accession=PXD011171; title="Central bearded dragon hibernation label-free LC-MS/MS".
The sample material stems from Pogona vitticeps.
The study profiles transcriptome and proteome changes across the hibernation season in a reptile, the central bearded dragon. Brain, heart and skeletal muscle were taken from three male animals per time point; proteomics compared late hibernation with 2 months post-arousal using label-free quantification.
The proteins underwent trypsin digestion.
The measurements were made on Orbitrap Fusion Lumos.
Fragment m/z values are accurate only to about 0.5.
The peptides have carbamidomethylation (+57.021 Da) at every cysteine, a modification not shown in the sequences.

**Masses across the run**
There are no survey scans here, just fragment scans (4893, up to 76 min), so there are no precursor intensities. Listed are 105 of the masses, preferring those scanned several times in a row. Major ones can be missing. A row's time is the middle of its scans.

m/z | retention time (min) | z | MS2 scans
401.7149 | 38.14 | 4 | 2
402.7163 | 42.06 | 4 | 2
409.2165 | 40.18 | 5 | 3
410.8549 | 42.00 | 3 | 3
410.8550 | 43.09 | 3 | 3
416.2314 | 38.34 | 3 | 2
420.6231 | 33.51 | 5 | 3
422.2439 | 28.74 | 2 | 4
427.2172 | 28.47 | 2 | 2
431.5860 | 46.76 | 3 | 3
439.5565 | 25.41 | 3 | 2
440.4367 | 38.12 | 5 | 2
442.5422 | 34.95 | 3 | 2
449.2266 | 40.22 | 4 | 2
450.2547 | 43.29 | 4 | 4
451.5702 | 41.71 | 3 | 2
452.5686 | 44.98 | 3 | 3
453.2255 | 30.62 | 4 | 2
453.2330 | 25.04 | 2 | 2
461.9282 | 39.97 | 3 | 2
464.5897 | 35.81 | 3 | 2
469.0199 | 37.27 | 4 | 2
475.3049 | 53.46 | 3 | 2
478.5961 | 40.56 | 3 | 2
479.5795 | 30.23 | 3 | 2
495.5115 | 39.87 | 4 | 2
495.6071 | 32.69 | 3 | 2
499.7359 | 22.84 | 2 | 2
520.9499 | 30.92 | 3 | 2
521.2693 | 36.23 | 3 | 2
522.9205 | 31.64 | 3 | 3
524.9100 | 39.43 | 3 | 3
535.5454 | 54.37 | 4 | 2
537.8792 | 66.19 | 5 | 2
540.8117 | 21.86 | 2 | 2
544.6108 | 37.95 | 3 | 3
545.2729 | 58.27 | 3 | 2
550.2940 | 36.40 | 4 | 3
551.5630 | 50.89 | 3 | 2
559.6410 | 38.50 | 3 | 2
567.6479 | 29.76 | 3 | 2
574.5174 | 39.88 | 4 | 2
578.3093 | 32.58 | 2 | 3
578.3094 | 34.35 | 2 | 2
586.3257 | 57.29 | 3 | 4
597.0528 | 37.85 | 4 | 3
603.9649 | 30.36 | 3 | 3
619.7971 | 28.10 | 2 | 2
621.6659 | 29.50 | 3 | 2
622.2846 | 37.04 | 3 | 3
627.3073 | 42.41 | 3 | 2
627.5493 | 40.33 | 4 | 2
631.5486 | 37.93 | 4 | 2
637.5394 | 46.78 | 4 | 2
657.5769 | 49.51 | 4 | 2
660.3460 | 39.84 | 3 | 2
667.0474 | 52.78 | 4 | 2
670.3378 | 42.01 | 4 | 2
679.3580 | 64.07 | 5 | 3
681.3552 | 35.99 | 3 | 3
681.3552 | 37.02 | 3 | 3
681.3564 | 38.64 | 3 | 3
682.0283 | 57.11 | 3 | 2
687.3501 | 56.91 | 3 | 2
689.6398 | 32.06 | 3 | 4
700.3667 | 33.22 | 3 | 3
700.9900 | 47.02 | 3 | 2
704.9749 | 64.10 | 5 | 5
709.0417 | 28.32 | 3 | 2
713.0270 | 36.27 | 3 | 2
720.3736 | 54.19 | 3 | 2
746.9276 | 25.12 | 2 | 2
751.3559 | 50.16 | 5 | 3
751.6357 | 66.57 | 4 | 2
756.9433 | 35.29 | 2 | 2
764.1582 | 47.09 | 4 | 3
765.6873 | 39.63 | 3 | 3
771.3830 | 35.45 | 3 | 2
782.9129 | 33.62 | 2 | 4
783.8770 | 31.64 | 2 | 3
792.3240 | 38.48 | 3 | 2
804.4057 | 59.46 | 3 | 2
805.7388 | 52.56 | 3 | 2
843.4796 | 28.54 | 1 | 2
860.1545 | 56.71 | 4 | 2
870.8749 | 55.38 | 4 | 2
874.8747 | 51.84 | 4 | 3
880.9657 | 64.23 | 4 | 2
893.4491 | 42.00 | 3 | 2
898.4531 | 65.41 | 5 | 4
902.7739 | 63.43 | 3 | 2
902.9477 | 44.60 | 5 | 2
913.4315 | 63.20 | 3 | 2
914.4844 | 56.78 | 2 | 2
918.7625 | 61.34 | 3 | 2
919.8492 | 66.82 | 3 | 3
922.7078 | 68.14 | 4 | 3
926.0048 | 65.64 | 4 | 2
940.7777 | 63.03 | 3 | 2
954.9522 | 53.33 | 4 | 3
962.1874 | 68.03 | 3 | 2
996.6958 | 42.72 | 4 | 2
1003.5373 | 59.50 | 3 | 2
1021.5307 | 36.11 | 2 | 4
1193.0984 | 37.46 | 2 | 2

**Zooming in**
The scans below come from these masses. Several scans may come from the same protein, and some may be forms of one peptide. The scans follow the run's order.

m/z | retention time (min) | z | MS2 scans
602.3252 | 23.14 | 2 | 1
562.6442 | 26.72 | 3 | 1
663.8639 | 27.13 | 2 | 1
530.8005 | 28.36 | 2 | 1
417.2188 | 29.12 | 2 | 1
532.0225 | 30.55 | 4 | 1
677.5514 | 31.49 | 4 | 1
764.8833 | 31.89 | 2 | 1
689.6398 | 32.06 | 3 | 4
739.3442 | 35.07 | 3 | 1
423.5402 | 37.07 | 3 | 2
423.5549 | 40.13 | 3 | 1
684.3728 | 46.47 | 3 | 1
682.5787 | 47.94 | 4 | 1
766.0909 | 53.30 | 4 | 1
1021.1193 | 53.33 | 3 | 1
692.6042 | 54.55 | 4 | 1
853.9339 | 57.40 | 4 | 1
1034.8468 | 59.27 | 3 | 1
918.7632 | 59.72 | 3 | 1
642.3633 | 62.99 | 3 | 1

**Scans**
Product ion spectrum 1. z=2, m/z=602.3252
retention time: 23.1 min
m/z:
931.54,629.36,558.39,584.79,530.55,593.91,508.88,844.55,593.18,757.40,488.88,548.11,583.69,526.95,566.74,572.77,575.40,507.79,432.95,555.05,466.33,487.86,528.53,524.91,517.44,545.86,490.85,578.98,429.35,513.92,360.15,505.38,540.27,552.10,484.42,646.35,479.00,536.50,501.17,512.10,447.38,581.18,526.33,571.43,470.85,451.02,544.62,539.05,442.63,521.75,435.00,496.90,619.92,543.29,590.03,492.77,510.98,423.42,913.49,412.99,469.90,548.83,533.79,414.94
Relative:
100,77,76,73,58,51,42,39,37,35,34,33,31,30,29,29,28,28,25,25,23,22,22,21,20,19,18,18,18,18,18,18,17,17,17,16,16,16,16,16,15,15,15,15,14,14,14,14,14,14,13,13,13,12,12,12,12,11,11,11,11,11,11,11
Possible sequences:
1. SGKSSKAGGPATR [confident]
Interpreted peaks: 558.39 (y6), 629.36 (y7), 757.40 (y8), 844.55 (y9), 931.54 (y10), 466.33 (y10^2+), 530.55 (y11^2+), 360.15 (b4), 447.38 (b5), 575.40 (b6), 646.35 (b7), 429.35 (b5-H2O or b10^2+), 593.18 (precursor-H2O^2+)

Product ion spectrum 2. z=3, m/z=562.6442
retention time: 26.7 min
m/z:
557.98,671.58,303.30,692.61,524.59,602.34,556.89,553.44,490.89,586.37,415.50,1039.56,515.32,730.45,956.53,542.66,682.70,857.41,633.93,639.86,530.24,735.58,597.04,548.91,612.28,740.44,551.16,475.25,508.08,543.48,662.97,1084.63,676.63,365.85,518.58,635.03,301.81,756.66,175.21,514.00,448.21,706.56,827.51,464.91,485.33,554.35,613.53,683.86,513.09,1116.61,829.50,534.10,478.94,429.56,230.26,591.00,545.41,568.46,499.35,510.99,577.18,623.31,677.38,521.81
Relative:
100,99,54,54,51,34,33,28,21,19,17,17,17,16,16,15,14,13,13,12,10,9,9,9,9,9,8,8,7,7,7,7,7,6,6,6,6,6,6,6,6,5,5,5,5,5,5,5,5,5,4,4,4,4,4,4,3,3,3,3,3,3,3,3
Possible sequences:
1. SLSGVASCRPRIAVGR [likely]
Interpreted peaks: 175.21 (y1), 1084.63 (y9), 542.66 (y9^2+), 602.34 (b7), 756.66 (b15^2+), 633.93 (b12-H2O^2+), 515.32 (y5 or b6), 586.37 (y10^2+ or b11^2+), 671.58 (y6 or y12^2+), 556.89 (precursor-H2O^3+)

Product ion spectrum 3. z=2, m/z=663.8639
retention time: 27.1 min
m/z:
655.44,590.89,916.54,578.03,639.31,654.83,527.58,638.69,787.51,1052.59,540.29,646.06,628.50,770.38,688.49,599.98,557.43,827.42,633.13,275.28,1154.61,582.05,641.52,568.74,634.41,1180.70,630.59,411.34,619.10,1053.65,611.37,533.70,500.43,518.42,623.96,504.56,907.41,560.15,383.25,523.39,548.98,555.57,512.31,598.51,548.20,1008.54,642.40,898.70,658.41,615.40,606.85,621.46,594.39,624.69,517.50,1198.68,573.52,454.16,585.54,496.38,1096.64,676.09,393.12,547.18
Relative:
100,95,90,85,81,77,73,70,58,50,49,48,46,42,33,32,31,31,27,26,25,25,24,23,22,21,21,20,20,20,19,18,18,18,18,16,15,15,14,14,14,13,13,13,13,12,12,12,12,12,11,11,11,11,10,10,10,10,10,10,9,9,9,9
Possible sequences:
1. ATTHEVMGPKKK [confident]
Interpreted peaks: 275.28 (y2), 500.43 (y4), 557.43 (y5), 688.49 (y6), 787.51 (y7), 916.54 (y8), 1053.65 (y9), 527.58 (y9^2+), 1154.61 (y10), 578.03 (y10^2+), 628.50 (y11^2+), 411.34 (b4), 540.29 (b5), 639.31 (b6), 770.38 (b7), 827.42 (b8), 1052.59 (b10), 1180.70 (b11), 590.89 (b11^2+), 383.25 (a4), 512.31 (a5), 611.37 (a6), 654.83 (precursor-H2O^2+)

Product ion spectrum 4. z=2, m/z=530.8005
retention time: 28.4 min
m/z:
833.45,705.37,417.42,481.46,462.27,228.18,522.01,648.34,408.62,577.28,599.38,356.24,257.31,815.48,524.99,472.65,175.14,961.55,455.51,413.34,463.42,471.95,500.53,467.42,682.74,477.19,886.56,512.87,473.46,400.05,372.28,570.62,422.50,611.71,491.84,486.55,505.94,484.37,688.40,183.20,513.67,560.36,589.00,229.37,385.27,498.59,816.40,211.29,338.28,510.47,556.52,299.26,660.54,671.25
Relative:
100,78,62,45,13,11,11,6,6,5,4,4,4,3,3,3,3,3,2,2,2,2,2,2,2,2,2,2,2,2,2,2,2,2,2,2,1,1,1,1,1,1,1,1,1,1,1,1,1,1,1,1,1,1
Possible sequences:
1. VKKGADGVMR [confident]
Interpreted peaks: 175.14 (y1), 462.27 (y4), 577.28 (y5), 648.34 (y6), 705.37 (y7), 833.45 (y8), 417.42 (y8^2+), 961.55 (y9), 481.46 (y9^2+), 228.18 (b2), 356.24 (b3), 413.34 (b4), 599.38 (b6), 815.48 (y8-H2O), 467.42 (b5-NH3), 522.01 (precursor-H2O^2+), 463.42 (y4 M+1)

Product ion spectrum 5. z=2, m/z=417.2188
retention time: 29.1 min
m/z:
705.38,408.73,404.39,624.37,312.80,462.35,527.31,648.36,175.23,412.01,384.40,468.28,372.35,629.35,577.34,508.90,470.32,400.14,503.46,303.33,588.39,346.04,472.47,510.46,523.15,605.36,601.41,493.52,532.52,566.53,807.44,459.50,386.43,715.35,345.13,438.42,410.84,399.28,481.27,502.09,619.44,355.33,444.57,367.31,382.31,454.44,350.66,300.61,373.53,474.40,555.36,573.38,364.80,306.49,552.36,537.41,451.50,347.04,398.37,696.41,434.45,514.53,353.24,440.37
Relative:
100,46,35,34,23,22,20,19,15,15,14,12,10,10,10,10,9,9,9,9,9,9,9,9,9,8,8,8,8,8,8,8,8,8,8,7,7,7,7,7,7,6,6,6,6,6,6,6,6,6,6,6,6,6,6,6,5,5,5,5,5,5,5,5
Against scan 4, the neutral mass is about 227.16 Da lighter. The peaks in common include that scan's y1, y4, y5, y6 and y7. Shifted by that mass: scan 4's b6 to 372.35 (b4 here).
Possible sequences:
1. KGADGVMR [confident]
Interpreted peaks: 175.23 (y1), 462.35 (y4), 577.34 (y5), 648.36 (y6), 705.38 (y7), 353.24 (y7^2+), 372.35 (b4), 355.33 (b4-NH3)

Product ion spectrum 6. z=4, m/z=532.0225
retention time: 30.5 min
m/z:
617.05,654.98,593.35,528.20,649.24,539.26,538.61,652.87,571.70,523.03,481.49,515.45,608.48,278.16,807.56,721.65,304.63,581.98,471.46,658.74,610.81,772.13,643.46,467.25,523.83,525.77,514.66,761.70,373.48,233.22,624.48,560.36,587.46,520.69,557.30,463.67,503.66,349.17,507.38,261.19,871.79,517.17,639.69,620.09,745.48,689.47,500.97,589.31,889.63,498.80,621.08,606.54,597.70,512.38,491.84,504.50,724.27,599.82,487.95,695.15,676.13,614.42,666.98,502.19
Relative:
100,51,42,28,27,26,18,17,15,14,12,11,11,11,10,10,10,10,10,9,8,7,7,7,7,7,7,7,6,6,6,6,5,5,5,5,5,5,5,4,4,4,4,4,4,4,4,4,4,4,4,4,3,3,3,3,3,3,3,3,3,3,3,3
Possible sequences:
1. YNAYATHGKTSSVHHAKPR [confident]
Interpreted peaks: 471.46 (y4), 608.48 (y5), 745.48 (y6), 560.36 (y10^2+), 624.48 (y11^2+), 652.87 (y12^2+), 721.65 (y13^2+), 481.49 (y13^3+), 772.13 (y14^2+), 807.56 (y15^2+), 593.35 (y16^3+), 617.05 (y17^3+), 654.98 (y18^3+), 278.16 (b2), 349.17 (b3), 512.38 (b4), 261.19 (b2-NH3)

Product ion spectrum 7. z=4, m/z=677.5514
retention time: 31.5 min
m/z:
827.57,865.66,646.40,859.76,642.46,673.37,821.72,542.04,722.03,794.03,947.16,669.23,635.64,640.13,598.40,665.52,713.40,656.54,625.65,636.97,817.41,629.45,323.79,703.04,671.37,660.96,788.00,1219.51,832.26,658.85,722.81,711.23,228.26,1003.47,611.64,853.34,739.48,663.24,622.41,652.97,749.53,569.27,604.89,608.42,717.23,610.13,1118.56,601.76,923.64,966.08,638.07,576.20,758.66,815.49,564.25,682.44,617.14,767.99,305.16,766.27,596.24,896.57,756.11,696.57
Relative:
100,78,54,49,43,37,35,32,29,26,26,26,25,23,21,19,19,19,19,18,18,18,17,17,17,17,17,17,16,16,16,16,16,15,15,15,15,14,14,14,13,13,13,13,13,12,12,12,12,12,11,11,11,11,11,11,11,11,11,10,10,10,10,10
Possible sequences:
1. LNTDDQKTEEEGKTDGEGNPEDGTK [confident]
Interpreted peaks: 305.16 (y3), 646.40 (y6), 323.79 (y6^2+), 817.41 (y8), 1003.47 (y10), 1118.56 (y11), 1219.51 (y12), 610.13 (y12^2+), 703.04 (y14^2+), 832.26 (y16^2+), 896.57 (y17^2+), 947.16 (y18^2+), 717.23 (y20^3+), 827.57 (y23^3+), 865.66 (y24^3+), 228.26 (b2), 815.49 (b7), 853.34 (b15^2+), 669.23 (b6-H2O), 673.37 (precursor-H2O^4+)

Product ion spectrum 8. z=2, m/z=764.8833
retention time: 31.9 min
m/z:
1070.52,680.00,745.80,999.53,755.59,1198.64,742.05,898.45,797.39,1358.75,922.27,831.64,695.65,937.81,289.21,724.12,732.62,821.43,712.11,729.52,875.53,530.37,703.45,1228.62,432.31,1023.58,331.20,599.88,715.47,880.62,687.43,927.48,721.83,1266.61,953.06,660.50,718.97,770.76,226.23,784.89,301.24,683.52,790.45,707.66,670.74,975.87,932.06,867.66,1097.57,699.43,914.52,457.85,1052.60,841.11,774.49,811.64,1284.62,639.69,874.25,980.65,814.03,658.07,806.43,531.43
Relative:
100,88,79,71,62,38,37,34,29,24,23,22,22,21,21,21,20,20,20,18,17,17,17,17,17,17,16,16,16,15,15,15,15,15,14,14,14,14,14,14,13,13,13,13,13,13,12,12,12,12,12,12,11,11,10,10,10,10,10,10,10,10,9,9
Possible sequences:
1. AVCKATTHEVMGPK [confident]
Interpreted peaks: 301.24 (y3), 432.31 (y4), 660.50 (y6), 797.39 (y7), 898.45 (y8), 999.53 (y9), 1070.52 (y10), 1198.64 (y11), 599.88 (y11^2+), 1358.75 (y12), 680.00 (y12^2+), 729.52 (y13^2+), 331.20 (b3), 530.37 (b5), 1097.57 (b10), 1228.62 (b11), 226.23 (y2-H2O), 1052.60 (y10-H2O), 715.47 (b7-NH3), 755.59 (precursor-H2O^2+)

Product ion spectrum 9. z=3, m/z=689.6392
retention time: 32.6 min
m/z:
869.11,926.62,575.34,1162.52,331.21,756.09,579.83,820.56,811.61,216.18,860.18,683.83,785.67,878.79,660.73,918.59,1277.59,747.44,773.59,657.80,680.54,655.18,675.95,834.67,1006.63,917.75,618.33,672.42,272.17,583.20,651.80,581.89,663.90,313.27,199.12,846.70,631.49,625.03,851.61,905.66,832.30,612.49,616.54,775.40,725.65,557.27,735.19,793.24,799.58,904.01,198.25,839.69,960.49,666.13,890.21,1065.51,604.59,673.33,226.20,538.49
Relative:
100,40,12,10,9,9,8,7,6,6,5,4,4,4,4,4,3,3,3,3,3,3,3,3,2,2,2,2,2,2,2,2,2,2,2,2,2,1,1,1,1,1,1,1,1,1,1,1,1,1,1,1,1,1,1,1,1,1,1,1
Possible sequences: no reliable match

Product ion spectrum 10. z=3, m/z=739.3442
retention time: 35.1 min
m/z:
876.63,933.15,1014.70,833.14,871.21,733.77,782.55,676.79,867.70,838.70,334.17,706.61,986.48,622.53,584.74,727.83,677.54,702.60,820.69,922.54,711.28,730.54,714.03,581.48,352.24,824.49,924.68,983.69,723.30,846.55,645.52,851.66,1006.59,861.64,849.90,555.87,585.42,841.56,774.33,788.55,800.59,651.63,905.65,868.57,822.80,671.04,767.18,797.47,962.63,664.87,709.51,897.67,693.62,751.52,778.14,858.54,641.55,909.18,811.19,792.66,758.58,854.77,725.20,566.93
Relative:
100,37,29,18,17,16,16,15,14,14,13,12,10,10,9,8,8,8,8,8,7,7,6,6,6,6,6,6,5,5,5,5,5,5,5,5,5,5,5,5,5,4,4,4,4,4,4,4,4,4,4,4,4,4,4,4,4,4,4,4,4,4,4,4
Possible sequences:
1. STYISTCNKGVSSPERCNR [confident]
Interpreted peaks: 645.52 (y11^2+), 782.55 (y13^2+), 833.14 (y14^2+), 876.63 (y15^2+), 584.74 (y15^3+), 933.15 (y16^2+), 622.53 (y16^3+), 1014.70 (y17^2+), 676.79 (y17^3+), 352.24 (b3), 334.17 (b3-H2O)

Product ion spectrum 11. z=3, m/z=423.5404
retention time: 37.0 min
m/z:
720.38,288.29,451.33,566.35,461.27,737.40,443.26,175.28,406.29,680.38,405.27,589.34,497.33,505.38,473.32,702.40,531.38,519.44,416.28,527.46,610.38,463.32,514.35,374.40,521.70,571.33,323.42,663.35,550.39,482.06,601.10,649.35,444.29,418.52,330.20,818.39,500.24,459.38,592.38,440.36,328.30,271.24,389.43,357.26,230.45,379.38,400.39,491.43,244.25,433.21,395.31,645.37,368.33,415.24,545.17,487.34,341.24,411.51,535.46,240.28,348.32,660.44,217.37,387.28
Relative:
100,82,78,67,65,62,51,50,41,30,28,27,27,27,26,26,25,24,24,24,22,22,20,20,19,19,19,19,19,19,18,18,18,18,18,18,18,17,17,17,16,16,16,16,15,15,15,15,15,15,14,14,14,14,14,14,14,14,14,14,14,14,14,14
Possible sequences:
1. KMNSAGNDYLR [confident]
Interpreted peaks: 175.28 (y1), 288.29 (y2), 451.33 (y3), 566.35 (y4), 680.38 (y5), 737.40 (y6), 505.38 (y9^2+), 461.27 (b4), 589.34 (b6), 818.39 (b8), 491.43 (b9^2+), 271.24 (y2-NH3), 357.26 (b3-NH3), 443.26 (b4-H2O)

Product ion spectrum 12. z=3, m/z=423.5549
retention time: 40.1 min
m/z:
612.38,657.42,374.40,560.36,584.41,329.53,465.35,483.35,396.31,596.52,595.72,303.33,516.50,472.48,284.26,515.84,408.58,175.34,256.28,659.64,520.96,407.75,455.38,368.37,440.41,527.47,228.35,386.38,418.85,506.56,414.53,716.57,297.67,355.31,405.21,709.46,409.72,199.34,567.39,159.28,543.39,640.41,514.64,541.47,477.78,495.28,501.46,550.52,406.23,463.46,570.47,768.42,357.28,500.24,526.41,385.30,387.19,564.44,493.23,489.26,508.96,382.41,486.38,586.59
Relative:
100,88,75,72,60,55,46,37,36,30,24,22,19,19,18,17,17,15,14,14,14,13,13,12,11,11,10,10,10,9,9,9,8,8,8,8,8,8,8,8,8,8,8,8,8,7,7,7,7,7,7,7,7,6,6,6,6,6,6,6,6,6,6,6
Possible sequences:
1. RAPASEPWAGAR [confident]
Interpreted peaks: 175.34 (y1), 303.33 (y3), 374.40 (y4), 560.36 (y5), 657.42 (y6), 329.53 (y6^2+), 396.31 (b4), 483.35 (b5), 612.38 (b6), 709.46 (b7), 355.31 (b7^2+), 357.28 (y4-NH3), 543.39 (y5-NH3), 640.41 (y6-NH3), 768.42 (y7-H2O), 465.35 (b5-H2O), 455.38 (a5), 159.28 (imm(W))

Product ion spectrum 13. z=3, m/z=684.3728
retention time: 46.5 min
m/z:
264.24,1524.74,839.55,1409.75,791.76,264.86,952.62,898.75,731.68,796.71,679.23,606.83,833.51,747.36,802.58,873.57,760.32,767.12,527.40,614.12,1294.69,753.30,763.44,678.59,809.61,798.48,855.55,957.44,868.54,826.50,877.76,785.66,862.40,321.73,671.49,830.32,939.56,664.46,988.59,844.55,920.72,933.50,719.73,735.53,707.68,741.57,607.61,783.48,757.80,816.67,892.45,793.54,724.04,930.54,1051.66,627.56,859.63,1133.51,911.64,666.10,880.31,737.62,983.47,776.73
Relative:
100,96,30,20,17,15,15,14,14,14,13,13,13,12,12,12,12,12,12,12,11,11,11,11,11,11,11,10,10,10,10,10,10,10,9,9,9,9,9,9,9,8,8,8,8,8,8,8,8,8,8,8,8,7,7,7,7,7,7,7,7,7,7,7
Possible sequences:
1. VRILANGDIVQDDDPRVR [confident]
Interpreted peaks: 527.40 (y4), 264.24 (y4^2+), 321.73 (y5^2+), 606.83 (y10^2+), 664.46 (y11^2+), 785.66 (y14^2+), 898.75 (y16^2+), 839.55 (b8), 952.62 (b9), 1051.66 (b10), 1294.69 (b12), 1409.75 (b13), 1524.74 (b14), 983.47 (y8-NH3), 802.58 (b15-H2O^2+), 678.59 (precursor-H2O^3+)

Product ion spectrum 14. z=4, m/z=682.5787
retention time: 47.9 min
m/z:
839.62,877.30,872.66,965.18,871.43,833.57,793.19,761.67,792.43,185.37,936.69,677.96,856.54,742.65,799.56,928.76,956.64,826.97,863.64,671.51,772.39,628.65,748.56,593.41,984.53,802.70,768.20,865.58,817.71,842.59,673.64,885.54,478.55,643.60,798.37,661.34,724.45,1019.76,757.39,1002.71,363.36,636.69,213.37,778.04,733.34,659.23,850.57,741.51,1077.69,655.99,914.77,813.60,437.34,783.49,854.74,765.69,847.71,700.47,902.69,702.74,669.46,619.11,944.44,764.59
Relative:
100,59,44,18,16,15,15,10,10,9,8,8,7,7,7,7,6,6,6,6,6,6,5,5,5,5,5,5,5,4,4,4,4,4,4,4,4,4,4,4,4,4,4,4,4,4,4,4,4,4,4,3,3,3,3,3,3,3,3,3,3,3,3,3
Possible sequences:
1. VLGRTGSQGQCTQVRVEFMDDTSR [confident]
Interpreted peaks: 363.36 (y3), 593.41 (y5), 724.45 (y6), 871.43 (y7), 677.96 (y11^2+), 792.43 (y13^2+), 872.66 (y14^2+), 936.69 (y15^2+), 965.18 (y16^2+), 213.37 (b2), 671.51 (b7), 799.56 (b8), 856.54 (b9), 984.53 (b10), 1002.71 (b18^2+), 185.37 (a2)

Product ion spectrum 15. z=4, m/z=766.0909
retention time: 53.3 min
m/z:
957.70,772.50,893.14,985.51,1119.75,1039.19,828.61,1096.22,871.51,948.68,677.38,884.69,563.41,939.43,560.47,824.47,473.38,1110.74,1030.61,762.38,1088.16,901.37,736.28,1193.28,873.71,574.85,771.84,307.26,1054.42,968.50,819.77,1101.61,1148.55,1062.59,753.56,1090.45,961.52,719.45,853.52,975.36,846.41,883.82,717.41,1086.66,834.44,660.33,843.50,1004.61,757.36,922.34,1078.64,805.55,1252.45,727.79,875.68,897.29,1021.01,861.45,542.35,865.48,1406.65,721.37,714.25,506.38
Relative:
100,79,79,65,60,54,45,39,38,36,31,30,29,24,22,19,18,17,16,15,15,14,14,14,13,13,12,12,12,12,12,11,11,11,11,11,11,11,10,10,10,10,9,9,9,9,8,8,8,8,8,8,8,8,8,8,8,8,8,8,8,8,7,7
Possible sequences:
1. KMNVSPDVNYEELARCTDDFNGAQCK [confident]
Interpreted peaks: 307.26 (y2), 506.38 (y4), 563.41 (y5), 677.38 (y6), 824.47 (y7), 939.43 (y8), 1054.42 (y9), 771.84 (y13^2+), 828.61 (y14^2+), 893.14 (y15^2+), 957.70 (y16^2+), 1039.19 (y17^2+), 1096.22 (y18^2+), 473.38 (b4), 560.47 (b5), 772.50 (b7), 871.51 (b8), 985.51 (b9), 1148.55 (b10), 574.85 (b10^2+), 1406.65 (b12), 1004.61 (b17^2+), 1119.75 (b19^2+), 1193.28 (b20^2+), 660.33 (y6-NH3), 948.68 (y16-H2O^2+), 542.35 (b5-H2O), 853.52 (b8-H2O), 968.50 (b9-NH3), 1110.74 (b19-H2O^2+), 843.50 (a8)

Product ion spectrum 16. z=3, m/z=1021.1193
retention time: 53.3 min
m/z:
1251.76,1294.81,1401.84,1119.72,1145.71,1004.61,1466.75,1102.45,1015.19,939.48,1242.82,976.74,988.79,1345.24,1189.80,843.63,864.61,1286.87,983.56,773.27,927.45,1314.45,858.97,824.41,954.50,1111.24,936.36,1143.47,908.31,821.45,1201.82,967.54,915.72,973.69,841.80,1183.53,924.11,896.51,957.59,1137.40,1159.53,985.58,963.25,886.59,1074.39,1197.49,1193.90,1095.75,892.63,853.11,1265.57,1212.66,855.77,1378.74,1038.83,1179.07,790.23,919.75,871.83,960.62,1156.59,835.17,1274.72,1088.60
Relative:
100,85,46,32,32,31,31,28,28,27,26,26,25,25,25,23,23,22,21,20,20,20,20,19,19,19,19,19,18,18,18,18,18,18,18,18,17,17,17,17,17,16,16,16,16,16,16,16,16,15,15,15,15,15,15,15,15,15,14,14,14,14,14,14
The same neutral mass as scan 15, at another charge and at about the same time. The peaks in common include that scan's b9, b17^2+, b19^2+, y7, y8 and y16^2+.
Possible sequences:
1. KMNVSPDVNYEELARCTDDFNGAQCK [confident]
Interpreted peaks: 824.41 (y7), 939.48 (y8), 957.59 (y16^2+), 1145.71 (y19^2+), 1251.76 (y21^2+), 1294.81 (y22^2+), 1401.84 (y24^2+), 985.58 (b9), 1004.61 (b17^2+), 1119.72 (b19^2+)

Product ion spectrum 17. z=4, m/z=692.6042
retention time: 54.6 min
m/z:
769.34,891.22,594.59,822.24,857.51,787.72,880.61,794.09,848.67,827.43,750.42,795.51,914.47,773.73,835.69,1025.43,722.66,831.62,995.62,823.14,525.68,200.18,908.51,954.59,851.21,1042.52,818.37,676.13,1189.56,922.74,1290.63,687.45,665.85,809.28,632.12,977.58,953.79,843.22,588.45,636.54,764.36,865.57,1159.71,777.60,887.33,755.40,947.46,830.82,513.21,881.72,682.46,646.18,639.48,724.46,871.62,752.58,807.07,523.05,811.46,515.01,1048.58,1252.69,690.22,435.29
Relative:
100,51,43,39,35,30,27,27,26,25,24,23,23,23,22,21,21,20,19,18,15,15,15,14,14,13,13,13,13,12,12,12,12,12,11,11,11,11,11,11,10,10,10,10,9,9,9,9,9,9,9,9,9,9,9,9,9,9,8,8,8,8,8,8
Possible sequences:
1. AQPSPKISNAISPWTFQSPASHPYR [confident]
Interpreted peaks: 435.29 (y3), 827.43 (y7), 914.47 (y8), 1042.52 (y9), 1189.56 (y10), 1290.63 (y11), 787.72 (y13^2+), 830.82 (y14^2+), 887.33 (y15^2+), 200.18 (b2), 1025.43 (y9-NH3), 977.58 (b10-NH3)

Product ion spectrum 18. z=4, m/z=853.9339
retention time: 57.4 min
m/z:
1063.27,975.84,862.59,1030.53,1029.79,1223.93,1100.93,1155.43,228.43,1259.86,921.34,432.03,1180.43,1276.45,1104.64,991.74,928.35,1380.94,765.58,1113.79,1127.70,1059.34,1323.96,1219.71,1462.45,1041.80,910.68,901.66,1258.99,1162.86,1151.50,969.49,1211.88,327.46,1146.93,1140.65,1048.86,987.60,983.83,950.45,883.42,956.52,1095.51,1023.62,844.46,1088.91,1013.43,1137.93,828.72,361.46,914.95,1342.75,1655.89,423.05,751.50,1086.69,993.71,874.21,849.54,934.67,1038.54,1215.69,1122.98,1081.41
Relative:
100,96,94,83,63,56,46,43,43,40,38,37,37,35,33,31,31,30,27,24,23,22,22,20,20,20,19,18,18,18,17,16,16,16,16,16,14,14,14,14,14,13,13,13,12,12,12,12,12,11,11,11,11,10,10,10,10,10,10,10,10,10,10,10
Possible sequences:
1. INVYYNEASGGKYVPRAVLVDLEPGTMDSVR [confident]
Interpreted peaks: 361.46 (y3), 765.58 (y7), 862.59 (y8), 432.03 (y8^2+), 1104.64 (y10), 1219.71 (y11), 928.35 (y17^2+), 1059.34 (y19^2+), 1180.43 (y22^2+), 1223.93 (y23^2+), 1323.96 (y25^2+), 1380.94 (y26^2+), 1462.45 (y27^2+), 1029.79 (y28^3+), 1100.93 (y30^3+), 228.43 (b2), 327.46 (b3), 1655.89 (b15), 828.72 (b15^2+), 1155.43 (b21^2+), 1211.88 (b22^2+), 1276.45 (b23^2+), 1086.69 (y10-H2O), 1088.91 (b20-H2O^2+), 1140.65 (a11), 991.74 (y9 or b18^2+)

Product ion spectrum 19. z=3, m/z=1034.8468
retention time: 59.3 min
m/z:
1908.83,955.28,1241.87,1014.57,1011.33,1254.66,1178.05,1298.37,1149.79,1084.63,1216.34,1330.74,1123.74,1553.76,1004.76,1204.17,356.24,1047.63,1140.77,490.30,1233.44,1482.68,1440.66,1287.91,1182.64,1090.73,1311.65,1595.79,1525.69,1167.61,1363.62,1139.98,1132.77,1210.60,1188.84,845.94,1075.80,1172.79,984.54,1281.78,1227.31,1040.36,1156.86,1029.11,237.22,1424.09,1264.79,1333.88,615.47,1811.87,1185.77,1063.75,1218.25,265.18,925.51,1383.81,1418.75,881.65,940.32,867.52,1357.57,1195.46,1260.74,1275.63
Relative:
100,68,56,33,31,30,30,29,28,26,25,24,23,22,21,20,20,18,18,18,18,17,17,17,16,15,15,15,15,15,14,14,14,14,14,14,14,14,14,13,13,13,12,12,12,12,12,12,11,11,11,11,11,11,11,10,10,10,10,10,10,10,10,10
Possible sequences:
1. TYATALGQGAFLPSELCLQRPETEIHAE [probable]
Interpreted peaks: 356.24 (y3), 925.51 (y8), 1482.68 (y12), 1595.79 (y13), 1811.87 (y15), 1908.83 (y16), 955.28 (y16^2+), 1241.87 (y22^2+), 1298.37 (y23^2+), 1333.88 (y24^2+), 265.18 (b2), 1204.17 (y21-H2O^2+), 490.30 (b5-H2O), 237.22 (a2), 1011.33 (y17^2+ or b19^2+), 1029.11 (precursor-H2O^3+)

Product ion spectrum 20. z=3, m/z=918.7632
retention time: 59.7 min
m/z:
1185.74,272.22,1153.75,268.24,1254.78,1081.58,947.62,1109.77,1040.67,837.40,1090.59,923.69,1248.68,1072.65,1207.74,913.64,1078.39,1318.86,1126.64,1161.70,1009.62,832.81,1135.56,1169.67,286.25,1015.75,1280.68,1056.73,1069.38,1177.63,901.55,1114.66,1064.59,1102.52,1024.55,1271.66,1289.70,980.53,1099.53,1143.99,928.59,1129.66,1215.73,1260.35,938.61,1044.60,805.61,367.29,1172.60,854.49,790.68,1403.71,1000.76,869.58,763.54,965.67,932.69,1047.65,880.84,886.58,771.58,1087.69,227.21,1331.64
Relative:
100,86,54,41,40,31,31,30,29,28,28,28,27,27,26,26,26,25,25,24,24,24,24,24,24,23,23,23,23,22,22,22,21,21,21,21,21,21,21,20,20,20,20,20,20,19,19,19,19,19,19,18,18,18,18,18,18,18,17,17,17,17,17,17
Possible sequences:
1. ALTVPELTQQMFDAKNMM(+15.99)AACDPR [possible]
2. ALTVPELTQQMFDAKNM(+15.99)MAACDPR [unlikely]
Interpreted peaks (top candidate): 272.22 (y2), 1280.68 (y11), 901.55 (y15^2+), 965.67 (y16^2+), 1072.65 (y18^2+), 1185.74 (y20^2+), 286.25 (b3), 1069.38 (b19^2+), 268.24 (b3-H2O), 367.29 (b4-H2O), 1024.55 (b18-H2O^2+), 837.40 (y14^2+ or b15^2+), 1064.59 (b10-NH3 or y9-NH3), 1081.58 (y9 or b10)

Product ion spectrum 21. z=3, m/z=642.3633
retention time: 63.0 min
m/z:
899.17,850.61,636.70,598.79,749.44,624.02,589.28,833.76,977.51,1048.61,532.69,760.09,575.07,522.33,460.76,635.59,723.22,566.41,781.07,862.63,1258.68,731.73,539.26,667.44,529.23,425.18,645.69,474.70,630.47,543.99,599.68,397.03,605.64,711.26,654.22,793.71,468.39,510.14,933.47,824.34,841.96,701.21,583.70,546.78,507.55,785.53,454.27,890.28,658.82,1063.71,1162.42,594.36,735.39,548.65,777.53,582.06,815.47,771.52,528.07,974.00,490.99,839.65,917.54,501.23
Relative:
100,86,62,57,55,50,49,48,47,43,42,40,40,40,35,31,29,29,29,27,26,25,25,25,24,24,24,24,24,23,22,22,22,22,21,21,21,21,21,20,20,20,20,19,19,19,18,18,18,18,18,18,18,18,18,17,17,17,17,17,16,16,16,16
Possible sequences:
1. KPPTKDPLADLNIKDFL [confident]
Interpreted peaks: 522.33 (y4), 635.59 (y5), 749.44 (y6), 862.63 (y7), 977.51 (y8), 1048.61 (y9), 1258.68 (y11), 850.61 (y15^2+), 899.17 (y16^2+), 667.44 (b6), 1063.71 (b10), 532.69 (b10^2+), 589.28 (b11^2+), 824.34 (b15^2+), 598.79 (b16^3+), 636.70 (precursor-H2O^3+)

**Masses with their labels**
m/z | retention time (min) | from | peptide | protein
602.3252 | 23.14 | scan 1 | SGKSSKAGGPATR | VGF
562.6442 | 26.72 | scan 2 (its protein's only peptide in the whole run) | SLSGVASCRPRIAVGR (uncertain) | Keratin, type II cytoskeletal cochleal-like (A0ABM5FHV8) (or a close relative), if the peptide is right (rests on one peptide)
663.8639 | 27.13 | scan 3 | ATTHEVMGPKKK | SNAP91
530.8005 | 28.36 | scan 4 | VKKGADGVMR | SNAP91
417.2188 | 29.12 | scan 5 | KGADGVMR | SNAP91
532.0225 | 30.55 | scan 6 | YNAYATHGKTSSVHHAKPR | ARHGAP32
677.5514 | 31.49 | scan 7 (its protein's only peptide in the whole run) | LNTDDQKTEEEGKTDGEGNPEDGTK | SCN2B (rests on one peptide)
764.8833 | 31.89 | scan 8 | AVCKATTHEVMGPK | SNAP91
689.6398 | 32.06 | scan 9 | unlabelled | -
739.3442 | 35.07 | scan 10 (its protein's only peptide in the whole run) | STYISTCNKGVSSPERCNR | GFRA2 (rests on one peptide)
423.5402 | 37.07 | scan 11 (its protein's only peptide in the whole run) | KMNSAGNDYLR | SCG2 (rests on one peptide)
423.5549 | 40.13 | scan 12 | RAPASEPWAGAR | VGF
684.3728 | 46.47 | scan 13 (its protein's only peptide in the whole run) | VRILANGDIVQDDDPRVR | FAM241B (rests on one peptide)
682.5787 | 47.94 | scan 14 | VLGRTGSQGQCTQVRVEFMDDTSR | RPS28
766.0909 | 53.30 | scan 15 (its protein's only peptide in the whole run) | KMNVSPDVNYEELARCTDDFNGAQCK | PSMC3 (rests on one peptide)
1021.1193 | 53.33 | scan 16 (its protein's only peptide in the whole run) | KMNVSPDVNYEELARCTDDFNGAQCK | PSMC3 (rests on one peptide)
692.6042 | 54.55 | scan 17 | AQPSPKISNAISPWTFQSPASHPYR | VGF
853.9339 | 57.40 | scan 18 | INVYYNEASGGKYVPRAVLVDLEPGTMDSVR | a variant or close relative of TUBB4B
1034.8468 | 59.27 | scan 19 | TYATALGQGAFLPSELCLQRPETEIHAE | ARHGAP32
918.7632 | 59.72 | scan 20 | ALTVPELTQQMFDAKNMM(+15.99)AACDPR (site uncertain) | TUBB4B
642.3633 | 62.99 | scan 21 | KPPTKDPLADLNIKDFL | SNAP91

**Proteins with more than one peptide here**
- Scans 1, 12 and 17: 3 peptides of Neurosecretory protein VGF (VGF, A0A6J0TCD3). These scans cover residues 290-301, 473-485 and 546-570 of its 610 residues.
- Scans 3, 4, 5, 8 and 21: 5 peptides of Clathrin coat assembly protein AP180 isoform X2 (SNAP91, A0A6J0TLJ6). These scans cover residues 25-40, 148-157 and 891-907 of its 907 residues.
- Scans 6 and 19: 2 peptides of Rho GTPase-activating protein 32 isoform X1 (ARHGAP32, A0ABM5EPP3). These scans cover residues 1563-1581 and 2081-2108 of its 2108 residues.
- Scans 18 and 20: 2 peptides of Tubulin beta chain (TUBB4B, A0A6J0V2P6) or of its close relatives.